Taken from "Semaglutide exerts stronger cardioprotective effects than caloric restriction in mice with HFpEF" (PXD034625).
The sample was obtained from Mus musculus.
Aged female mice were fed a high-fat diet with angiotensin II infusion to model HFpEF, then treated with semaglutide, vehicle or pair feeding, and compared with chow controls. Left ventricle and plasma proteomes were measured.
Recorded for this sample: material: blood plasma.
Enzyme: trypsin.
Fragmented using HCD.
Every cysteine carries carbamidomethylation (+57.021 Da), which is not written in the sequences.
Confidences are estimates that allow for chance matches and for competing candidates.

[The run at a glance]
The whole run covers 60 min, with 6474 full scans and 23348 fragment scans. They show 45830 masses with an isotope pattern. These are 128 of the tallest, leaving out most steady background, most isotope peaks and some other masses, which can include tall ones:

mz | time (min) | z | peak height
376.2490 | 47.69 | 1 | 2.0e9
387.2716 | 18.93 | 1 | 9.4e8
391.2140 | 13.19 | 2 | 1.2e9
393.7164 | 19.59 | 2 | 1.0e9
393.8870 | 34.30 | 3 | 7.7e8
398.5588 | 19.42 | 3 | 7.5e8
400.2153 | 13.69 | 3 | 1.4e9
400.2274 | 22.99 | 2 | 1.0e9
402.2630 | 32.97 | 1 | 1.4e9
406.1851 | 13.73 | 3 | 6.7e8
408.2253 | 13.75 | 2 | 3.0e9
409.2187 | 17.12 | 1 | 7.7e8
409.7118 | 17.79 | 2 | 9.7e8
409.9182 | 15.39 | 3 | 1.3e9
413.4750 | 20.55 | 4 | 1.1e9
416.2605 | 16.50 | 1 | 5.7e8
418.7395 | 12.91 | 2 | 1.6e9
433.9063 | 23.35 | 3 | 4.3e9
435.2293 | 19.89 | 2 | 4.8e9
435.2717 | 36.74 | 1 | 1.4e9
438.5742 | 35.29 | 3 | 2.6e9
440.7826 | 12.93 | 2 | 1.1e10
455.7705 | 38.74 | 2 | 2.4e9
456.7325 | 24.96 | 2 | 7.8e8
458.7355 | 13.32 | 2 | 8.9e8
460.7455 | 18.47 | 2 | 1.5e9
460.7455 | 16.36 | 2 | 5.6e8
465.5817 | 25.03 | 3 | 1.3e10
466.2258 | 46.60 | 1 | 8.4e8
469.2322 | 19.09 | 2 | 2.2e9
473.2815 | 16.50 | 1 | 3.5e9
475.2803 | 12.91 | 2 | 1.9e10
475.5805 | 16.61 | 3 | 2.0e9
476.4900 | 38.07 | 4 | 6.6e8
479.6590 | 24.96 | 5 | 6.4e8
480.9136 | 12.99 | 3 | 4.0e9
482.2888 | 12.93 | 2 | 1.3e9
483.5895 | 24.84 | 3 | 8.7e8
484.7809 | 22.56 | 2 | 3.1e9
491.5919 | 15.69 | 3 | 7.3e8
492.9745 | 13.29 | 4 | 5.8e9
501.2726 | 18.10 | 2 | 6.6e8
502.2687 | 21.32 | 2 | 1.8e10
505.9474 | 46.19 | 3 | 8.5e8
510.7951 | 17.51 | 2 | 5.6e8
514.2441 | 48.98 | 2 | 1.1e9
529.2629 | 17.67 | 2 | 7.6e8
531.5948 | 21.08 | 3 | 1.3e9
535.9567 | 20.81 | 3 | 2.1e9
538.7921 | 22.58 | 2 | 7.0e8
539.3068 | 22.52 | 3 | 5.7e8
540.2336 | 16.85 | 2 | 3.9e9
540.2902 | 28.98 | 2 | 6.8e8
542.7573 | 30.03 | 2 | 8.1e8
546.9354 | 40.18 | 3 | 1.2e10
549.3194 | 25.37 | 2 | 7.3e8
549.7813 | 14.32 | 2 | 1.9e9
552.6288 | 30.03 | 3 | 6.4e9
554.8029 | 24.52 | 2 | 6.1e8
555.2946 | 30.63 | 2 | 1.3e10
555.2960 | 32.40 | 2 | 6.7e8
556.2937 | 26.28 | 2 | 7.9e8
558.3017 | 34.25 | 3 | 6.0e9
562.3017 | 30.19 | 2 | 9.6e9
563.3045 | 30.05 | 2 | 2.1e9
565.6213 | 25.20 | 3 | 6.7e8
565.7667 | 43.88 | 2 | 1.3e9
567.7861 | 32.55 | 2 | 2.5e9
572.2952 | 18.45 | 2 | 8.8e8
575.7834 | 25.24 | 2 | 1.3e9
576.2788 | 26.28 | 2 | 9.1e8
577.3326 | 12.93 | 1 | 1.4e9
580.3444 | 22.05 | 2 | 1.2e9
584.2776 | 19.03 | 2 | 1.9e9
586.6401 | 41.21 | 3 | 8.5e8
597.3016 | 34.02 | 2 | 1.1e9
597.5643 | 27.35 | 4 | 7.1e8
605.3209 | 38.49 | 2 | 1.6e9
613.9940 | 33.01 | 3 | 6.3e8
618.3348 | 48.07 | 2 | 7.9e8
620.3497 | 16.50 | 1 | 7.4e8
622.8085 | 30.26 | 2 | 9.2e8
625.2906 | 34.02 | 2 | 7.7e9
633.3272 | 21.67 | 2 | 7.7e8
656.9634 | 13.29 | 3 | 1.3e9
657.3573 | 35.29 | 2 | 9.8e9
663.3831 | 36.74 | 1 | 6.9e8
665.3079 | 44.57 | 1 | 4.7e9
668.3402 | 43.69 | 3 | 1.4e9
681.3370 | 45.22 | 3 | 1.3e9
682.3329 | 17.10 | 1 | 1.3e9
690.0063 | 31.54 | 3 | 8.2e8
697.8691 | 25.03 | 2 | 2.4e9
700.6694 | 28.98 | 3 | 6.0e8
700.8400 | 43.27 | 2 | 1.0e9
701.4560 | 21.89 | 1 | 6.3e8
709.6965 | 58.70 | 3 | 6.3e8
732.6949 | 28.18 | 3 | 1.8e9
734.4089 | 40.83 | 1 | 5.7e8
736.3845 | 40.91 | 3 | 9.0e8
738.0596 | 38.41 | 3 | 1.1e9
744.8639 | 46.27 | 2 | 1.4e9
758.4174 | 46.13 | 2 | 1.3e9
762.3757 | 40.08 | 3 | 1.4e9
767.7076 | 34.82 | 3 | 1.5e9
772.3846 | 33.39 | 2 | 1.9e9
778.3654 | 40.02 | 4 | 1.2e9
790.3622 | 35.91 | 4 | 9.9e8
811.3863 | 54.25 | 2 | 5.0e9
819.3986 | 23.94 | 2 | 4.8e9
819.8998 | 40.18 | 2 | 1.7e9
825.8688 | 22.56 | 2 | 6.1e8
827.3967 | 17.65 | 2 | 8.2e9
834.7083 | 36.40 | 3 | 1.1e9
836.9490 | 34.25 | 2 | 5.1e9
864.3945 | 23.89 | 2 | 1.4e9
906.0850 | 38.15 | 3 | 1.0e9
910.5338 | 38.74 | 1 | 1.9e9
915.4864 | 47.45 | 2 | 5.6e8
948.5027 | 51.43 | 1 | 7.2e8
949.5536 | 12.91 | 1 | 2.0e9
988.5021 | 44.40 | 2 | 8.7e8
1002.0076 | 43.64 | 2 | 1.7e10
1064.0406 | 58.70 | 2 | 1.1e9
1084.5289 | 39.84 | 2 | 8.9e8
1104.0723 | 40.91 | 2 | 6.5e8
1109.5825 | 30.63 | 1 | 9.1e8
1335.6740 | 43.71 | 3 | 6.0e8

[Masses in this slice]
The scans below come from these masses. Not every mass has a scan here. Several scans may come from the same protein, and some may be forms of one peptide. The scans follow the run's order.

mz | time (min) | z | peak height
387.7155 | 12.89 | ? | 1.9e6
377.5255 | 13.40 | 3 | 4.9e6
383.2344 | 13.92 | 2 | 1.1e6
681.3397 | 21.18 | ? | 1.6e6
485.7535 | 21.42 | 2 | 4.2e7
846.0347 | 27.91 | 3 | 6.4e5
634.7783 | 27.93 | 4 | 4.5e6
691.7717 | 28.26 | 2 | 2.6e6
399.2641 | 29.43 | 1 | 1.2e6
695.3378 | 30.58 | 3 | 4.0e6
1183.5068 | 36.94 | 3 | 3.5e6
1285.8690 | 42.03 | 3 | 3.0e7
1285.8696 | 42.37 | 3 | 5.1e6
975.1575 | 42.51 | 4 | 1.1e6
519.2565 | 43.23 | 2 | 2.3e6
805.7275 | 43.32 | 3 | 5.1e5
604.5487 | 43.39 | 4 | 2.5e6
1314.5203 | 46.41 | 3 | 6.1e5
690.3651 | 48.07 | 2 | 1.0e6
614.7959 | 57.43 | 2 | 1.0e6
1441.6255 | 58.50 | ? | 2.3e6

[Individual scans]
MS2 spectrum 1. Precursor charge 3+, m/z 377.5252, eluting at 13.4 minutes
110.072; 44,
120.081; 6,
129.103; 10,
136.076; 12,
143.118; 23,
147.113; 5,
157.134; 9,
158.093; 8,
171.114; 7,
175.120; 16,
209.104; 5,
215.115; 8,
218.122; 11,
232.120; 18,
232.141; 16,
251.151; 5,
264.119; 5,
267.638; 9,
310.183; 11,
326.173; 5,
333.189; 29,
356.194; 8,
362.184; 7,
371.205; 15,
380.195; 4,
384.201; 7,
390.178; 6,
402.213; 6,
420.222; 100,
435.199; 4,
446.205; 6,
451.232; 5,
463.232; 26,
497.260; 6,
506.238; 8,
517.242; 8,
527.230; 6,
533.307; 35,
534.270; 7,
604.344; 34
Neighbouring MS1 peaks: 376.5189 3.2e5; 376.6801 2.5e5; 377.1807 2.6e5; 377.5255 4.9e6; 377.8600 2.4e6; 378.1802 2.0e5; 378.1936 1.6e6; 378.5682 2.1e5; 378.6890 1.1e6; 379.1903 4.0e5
Peaks accounted for: 110.072 immonium H, 158.093 y1-NH3, 175.120 y1, 209.104 internal HA, 215.115 y2-NH3, 232.141 y2, 251.151 internal LH, 264.119 b4++, 326.173 b3-CH4SO, 333.189 y3, 356.194 p-CH4SO+++, 362.184 internal ELH-H2O, 371.205 y7++, 380.195 internal ELH, 402.213 y4-H2O, 420.222 y4, 451.232 internal ELHA, 463.232 b4-CH4SO, 527.230 b4, 533.307 y5, 534.270 b5-CH4SO, 604.344 y6
Ranking:
1) M[+15.9949]ELHALSTGR (confidence 99%)

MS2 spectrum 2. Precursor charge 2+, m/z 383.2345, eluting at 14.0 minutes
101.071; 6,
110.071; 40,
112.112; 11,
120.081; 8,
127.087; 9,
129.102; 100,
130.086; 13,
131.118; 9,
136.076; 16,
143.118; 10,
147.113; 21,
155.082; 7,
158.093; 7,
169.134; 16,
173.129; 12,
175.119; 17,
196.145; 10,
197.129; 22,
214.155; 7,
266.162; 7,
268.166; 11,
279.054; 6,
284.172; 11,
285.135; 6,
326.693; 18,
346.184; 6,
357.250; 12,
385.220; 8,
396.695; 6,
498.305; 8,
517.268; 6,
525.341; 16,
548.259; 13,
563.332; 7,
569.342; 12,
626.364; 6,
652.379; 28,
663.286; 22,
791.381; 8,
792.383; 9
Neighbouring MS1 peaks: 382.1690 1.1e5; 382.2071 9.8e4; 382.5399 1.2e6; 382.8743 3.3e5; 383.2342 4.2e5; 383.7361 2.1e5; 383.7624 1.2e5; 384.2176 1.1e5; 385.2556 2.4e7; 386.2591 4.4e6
Peaks accounted for: 110.071 immonium H, 112.112 a1, 129.102 y1-H2O, 130.086 y1-NH3, 147.113 y1, 169.134 a2, 197.129 b2, 266.162 y2-H2O, 268.166 b3, 284.172 y2, 385.220 y3, 498.305 y4, 569.342 y5, 626.364 y6
Ranking:
1) [+26.0157]-IGALTHK (confidence 60%)

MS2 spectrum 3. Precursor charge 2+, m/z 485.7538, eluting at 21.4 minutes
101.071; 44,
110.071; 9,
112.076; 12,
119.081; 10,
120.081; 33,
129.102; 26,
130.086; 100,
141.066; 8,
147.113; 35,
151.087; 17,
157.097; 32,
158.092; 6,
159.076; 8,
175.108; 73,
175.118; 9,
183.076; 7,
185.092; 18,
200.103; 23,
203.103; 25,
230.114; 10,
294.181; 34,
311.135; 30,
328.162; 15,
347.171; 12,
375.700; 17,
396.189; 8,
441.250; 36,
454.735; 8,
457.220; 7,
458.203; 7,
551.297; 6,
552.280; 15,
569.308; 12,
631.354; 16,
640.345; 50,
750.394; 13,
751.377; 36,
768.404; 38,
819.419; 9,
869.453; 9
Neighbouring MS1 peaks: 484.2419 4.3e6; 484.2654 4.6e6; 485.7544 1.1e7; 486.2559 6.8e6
Peaks accounted for: 101.071 immonium Q, 120.081 immonium F, 129.102 y1-H2O, 130.086 y1-NH3, 147.113 y1, 175.108 a2, 185.092 b2-H2O, 200.103 internal QA, 203.103 b2, 230.114 internal TQ, 294.181 y2, 328.162 internal QAQ, 347.171 internal AQF, 441.250 y3, 551.297 y4-H2O, 552.280 y4-NH3, 569.308 y4, 640.345 y5, 751.377 y6-NH3, 768.404 y6, 869.453 y7
Ranking:
1) TTQAQFFK (confidence 99%)

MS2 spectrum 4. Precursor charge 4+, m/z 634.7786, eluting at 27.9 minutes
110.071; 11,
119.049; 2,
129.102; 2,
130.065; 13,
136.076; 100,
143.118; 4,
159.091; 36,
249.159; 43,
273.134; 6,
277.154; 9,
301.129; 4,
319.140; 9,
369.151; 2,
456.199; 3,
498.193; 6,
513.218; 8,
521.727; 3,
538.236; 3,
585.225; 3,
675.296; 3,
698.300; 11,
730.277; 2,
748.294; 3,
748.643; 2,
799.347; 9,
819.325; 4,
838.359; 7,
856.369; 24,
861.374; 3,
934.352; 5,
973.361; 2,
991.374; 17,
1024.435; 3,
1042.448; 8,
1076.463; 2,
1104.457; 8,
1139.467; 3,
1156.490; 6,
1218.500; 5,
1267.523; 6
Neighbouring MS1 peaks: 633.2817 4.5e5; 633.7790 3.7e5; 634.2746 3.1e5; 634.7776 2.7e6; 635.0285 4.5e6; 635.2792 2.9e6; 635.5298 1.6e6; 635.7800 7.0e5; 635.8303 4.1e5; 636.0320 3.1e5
Peaks accounted for: 110.071 immonium H, 136.076 immonium Y, 159.091 immonium W, 249.159 a2, 277.154 b2, 301.129 y2-H2O, 319.140 y2, 369.151 internal SGSH, 456.199 y3, 513.218 y4, 521.727 y9++, 698.300 y6, 799.347 y7, 838.359 y15++, 856.369 y8, 861.374 b8, 1024.435 b9, 1042.448 y9, 1139.467 y10-NH3, 1156.490 y10, 1267.523 b12
Ranking:
1) YLSGSHESYADGINWGTGQGHHY (confidence 99%)

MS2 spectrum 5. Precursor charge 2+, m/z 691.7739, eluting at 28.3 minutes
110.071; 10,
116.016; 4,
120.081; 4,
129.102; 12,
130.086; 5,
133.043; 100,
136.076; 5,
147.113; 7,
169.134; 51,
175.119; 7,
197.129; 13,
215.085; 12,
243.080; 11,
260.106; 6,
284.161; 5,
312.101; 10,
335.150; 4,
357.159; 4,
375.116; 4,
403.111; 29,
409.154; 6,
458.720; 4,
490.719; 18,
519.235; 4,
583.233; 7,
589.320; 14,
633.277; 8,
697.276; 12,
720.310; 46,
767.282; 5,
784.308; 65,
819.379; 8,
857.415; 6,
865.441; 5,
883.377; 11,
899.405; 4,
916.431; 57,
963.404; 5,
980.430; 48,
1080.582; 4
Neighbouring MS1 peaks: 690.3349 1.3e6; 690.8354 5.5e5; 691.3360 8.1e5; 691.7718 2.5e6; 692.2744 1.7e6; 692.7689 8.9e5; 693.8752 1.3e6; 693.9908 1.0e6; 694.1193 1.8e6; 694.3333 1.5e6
Peaks accounted for: no ion series assigned
Ranking: unassigned

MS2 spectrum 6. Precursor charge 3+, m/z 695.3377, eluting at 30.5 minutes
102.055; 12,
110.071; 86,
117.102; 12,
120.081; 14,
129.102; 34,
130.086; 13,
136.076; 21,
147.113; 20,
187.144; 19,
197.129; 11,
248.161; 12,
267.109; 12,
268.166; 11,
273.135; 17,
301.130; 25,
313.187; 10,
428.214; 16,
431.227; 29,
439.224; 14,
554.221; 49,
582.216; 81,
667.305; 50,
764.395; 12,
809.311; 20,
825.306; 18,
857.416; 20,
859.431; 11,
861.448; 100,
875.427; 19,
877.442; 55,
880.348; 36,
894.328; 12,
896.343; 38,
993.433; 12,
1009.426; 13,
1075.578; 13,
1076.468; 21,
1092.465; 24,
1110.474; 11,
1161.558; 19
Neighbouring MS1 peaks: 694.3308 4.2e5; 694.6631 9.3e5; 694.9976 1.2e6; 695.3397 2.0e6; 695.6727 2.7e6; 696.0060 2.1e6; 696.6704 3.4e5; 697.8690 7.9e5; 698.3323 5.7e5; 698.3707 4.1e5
Peaks accounted for: no ion series assigned
Ranking: no reliable match

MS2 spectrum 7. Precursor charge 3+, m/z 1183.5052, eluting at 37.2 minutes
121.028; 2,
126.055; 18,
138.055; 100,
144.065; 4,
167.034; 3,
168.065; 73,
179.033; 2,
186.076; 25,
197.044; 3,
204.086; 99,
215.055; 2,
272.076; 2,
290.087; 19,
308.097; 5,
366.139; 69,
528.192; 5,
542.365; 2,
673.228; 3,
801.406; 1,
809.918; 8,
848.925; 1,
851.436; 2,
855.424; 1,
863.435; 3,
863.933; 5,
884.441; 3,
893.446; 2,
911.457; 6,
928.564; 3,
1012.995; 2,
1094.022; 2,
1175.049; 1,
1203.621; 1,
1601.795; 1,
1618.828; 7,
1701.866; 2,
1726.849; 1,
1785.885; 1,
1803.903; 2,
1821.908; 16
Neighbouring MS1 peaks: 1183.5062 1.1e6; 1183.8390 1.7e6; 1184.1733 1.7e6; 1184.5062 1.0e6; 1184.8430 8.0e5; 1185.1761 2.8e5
Peaks accounted for: no ion series assigned
Ranking: no reliable match

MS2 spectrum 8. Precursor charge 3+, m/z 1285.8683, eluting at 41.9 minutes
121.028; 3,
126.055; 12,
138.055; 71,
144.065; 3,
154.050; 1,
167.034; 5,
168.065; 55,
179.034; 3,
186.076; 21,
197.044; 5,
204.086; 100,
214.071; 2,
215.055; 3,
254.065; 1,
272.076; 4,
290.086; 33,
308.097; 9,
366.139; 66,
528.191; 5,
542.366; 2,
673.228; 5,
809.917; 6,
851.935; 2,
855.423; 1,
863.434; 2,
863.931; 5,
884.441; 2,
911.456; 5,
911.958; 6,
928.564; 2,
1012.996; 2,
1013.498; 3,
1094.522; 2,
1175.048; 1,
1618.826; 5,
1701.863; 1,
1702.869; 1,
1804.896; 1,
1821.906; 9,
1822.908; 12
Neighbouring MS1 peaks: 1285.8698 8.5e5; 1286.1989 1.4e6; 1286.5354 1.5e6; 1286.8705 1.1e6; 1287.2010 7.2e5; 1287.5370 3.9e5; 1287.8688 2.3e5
Peaks accounted for: no ion series assigned
Ranking: none found

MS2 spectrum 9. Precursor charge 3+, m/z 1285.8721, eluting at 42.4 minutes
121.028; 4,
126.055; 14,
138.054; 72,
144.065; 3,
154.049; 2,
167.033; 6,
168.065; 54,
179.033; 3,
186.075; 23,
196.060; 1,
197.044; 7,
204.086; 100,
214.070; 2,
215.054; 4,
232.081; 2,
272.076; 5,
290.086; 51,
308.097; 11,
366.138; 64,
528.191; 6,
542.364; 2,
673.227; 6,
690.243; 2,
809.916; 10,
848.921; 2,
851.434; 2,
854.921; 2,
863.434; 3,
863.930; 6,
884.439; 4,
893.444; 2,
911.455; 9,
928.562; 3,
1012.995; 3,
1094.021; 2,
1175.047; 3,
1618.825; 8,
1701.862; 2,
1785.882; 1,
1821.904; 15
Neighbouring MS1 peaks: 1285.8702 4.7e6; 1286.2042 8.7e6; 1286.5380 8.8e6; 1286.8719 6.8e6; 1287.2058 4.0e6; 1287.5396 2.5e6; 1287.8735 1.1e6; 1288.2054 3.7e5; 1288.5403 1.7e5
Peaks accounted for: no ion series assigned
Ranking: unassigned

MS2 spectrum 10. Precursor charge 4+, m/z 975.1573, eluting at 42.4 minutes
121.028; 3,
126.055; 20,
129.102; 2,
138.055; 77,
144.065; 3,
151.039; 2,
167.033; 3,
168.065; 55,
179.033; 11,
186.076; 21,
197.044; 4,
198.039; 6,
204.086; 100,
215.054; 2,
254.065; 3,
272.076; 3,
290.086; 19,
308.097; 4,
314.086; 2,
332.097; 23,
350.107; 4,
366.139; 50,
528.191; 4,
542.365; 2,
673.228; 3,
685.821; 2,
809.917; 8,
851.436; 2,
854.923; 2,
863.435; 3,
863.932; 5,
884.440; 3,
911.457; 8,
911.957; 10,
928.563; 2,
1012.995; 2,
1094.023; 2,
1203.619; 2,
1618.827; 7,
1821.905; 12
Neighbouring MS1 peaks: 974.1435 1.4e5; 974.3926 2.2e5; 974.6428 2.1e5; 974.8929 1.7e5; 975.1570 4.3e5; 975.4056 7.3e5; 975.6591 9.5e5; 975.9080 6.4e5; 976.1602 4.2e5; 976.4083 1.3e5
Peaks accounted for: no ion series assigned
Ranking: no reliable match

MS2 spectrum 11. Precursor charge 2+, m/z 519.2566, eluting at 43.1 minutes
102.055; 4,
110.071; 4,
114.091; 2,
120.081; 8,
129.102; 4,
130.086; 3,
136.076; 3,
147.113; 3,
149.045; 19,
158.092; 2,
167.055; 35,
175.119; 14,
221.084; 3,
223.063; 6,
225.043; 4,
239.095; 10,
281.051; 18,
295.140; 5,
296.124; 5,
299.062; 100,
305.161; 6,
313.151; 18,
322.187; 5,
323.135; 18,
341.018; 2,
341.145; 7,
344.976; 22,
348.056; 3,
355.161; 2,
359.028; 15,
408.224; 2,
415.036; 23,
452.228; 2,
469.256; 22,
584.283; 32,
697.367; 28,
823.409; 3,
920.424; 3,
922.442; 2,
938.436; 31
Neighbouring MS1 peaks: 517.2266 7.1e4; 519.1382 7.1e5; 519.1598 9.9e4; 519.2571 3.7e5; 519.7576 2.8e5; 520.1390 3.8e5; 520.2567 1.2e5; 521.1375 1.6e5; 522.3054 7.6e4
Peaks accounted for: 120.081 immonium F, 158.092 y1-NH3, 175.119 y1, 305.161 y2-NH3, 313.151 a4, 322.187 y2, 323.135 b4-H2O, 341.145 b4, 355.161 internal D[-18.0106]GSI, 452.228 y3-NH3, 469.256 y3, 584.283 y4, 697.367 y5, 823.409 y7-H2O, 920.424 y8-H2O, 938.436 y8
Ranking:
1) VD[-18.0106]GSIDFFR (confidence 45%)
2) VDGS[-18.0106]IDFFR (confidence 40%)
The doubt is over which residue is modified.

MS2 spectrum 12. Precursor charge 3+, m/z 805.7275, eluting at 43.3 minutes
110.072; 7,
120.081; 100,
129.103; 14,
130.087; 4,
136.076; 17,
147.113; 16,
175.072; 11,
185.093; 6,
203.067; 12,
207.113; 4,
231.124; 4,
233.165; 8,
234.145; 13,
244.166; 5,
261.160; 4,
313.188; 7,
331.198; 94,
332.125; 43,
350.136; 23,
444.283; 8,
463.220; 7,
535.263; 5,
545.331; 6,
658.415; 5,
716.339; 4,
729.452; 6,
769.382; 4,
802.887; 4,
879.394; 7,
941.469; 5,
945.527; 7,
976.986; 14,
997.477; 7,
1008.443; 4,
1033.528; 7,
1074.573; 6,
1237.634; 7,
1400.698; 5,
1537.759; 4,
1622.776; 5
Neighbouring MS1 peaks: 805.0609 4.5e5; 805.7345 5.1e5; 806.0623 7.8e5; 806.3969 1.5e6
Peaks accounted for: 110.072 immonium H, 120.081 immonium F, 129.103 y1-H2O, 130.087 y1-NH3, 136.076 immonium Y, 147.113 y1, 175.072 a2, 185.093 internal PS, 203.067 b2, 233.165 internal FL-CO, 234.145 y2, 261.160 internal FL, 313.188 y3-H2O, 331.198 y3, 332.125 b3-H2O, 350.136 b3, 444.283 y4, 463.220 b4, 545.331 y5, 658.415 y6, 729.452 y7, 769.382 y13++, 879.394 b15++, 941.469 y16++, 945.527 y9, 976.986 y17++, 997.477 b9-H2O, 1033.528 y18++, 1074.573 y10, 1237.634 y11, 1400.698 y12, 1537.759 y13
Ranking:
1) DSFLADTKHYYESEALTIPSK (confidence 99%)

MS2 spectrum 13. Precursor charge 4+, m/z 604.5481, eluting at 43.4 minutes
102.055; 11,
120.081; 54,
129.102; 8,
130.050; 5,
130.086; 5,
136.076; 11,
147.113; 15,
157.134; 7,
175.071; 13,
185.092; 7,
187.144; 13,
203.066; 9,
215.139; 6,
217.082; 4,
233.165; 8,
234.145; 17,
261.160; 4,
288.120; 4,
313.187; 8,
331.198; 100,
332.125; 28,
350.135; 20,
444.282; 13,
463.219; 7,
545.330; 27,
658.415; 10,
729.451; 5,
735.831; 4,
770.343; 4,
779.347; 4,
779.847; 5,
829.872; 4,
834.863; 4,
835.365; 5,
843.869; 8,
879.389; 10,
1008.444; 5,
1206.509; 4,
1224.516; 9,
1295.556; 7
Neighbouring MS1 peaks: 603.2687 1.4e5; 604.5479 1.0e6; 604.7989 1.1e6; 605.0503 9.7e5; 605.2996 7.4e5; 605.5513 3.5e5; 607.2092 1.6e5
Same neutral mass as scan 12, at another charge and at about the same time. Shared peaks include scan 12's b15++, y1, y2, y3, y4, y5, y6 and y7.
Peaks accounted for: 102.055 immonium E, 120.081 immonium F, 129.102 y1-H2O, 130.086 y1-NH3, 136.076 immonium Y, 147.113 y1, 175.071 a2, 185.092 internal PS, 187.144 internal LT-CO, 203.066 b2, 215.139 internal LT, 217.082 internal DT, 233.165 internal FL-CO, 234.145 y2, 261.160 internal FL, 288.120 internal ADT, 313.187 y3-H2O, 331.198 y3, 332.125 b3-H2O, 350.135 b3, 444.282 y4, 463.219 b4, 545.330 y5, 658.415 y6, 729.451 y7, 735.831 b12++, 770.343 b13-H2O++, 779.347 b13++, 779.847 b13++ M+1, 834.863 b14-H2O++, 835.365 b14-H2O++ M+1, 843.869 b14++, 879.389 b15++
Ranking:
1) DSFLADTKHYYESEALTIPSK (confidence 99%)

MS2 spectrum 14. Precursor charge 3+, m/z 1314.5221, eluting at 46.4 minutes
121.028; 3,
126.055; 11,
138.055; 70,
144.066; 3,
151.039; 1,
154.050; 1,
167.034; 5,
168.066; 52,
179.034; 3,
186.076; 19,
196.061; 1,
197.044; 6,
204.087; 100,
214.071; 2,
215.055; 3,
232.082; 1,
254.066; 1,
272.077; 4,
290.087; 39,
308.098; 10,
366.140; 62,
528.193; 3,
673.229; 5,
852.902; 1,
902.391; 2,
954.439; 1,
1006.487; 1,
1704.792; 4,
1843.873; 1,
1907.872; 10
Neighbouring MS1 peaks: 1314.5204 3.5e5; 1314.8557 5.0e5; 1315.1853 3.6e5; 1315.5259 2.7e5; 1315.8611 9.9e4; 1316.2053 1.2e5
Peaks accounted for: no ion series assigned
Ranking: unknown

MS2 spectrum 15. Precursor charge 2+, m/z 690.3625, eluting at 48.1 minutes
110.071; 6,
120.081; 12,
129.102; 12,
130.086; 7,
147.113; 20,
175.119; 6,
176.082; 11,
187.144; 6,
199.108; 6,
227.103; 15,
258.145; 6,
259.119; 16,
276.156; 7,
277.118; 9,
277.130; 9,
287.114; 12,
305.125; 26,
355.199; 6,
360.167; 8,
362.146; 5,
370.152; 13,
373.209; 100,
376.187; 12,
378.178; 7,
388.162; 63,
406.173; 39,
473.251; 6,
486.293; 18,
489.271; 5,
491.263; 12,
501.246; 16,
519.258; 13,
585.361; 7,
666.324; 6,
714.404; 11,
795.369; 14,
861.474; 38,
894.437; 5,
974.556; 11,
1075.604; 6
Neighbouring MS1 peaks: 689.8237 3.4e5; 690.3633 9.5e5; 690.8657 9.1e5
Peaks accounted for: no ion series assigned
Ranking: no confident match

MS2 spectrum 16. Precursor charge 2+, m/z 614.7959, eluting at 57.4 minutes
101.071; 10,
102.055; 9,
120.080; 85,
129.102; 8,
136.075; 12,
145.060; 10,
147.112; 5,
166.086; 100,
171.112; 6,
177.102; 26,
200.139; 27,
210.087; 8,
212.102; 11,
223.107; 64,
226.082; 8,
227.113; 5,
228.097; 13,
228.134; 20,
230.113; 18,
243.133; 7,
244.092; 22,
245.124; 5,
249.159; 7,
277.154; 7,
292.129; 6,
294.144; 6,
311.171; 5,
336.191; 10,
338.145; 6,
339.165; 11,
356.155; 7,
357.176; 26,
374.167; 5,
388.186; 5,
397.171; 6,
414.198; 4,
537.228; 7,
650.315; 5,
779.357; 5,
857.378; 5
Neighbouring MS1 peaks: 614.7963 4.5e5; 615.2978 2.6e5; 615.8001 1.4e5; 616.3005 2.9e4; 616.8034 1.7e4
Peaks accounted for: 101.071 immonium Q, 102.055 immonium E, 120.080 immonium F, 136.075 immonium Y, 145.060 b2, 166.086 y1, 171.112 internal LG, 200.139 internal NL-CO, 212.102 internal TQ-H2O, 223.107 y2, 226.082 internal EN-H2O, 228.097 b3-H2O, 228.134 internal NL, 230.113 internal TQ, 243.133 internal LE, 244.092 internal EN, 249.159 internal YL-CO, 277.154 internal YL, 292.129 internal QY, 336.191 y3, 339.165 internal LEN-H2O, 356.155 b4-H2O, 357.176 internal LEN, 374.167 b4, 414.198 internal ENLG, 537.228 b5, 650.315 b6, 779.357 b7
Ranking:
1) GSTQYLENLGF (confidence 99%)

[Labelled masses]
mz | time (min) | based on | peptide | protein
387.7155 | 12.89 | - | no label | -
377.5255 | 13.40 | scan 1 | M[+15.9949]ELHALSTGR | Psmb10
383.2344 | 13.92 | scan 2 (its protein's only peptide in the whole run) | [+26.0157]-IGALTHK (uncertain) | Hagh, if the peptide is right (rests on one peptide)
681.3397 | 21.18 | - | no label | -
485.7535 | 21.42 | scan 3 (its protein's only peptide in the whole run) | TTQAQFFK | Napsa (rests on one peptide)
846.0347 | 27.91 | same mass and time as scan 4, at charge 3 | YLSGSHESYADGINWGTGQGHHY | Fcn1
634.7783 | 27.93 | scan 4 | YLSGSHESYADGINWGTGQGHHY | Fcn1
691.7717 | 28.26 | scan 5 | no label | -
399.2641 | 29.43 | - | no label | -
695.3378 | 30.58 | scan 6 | no label | -
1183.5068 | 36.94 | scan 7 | no label | -
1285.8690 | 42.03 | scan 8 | no label | -
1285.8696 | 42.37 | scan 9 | no label | -
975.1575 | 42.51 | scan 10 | no label | -
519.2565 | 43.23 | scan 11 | VD[-18.0106]GSIDFFR (site uncertain) | Fcn1
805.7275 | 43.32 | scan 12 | DSFLADTKHYYESEALTIPSK | Serpina6
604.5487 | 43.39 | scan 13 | DSFLADTKHYYESEALTIPSK | Serpina6
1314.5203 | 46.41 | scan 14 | no label | -
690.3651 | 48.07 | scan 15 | no label | -
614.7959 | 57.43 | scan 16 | GSTQYLENLGF | Serpina6
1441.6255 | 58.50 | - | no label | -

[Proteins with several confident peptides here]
- Scans 4 and 11: 2 peptides of Ficolin-1 (Fcn1, O70165). These scans cover residues 170-178 and 300-322 of its 334 residues.
- Scans 12, 13 and 16: 2 peptides of Corticosteroid-binding globulin (Serpina6, Q06770). These scans cover residues 78-88 and 134-154 of its 397 residues.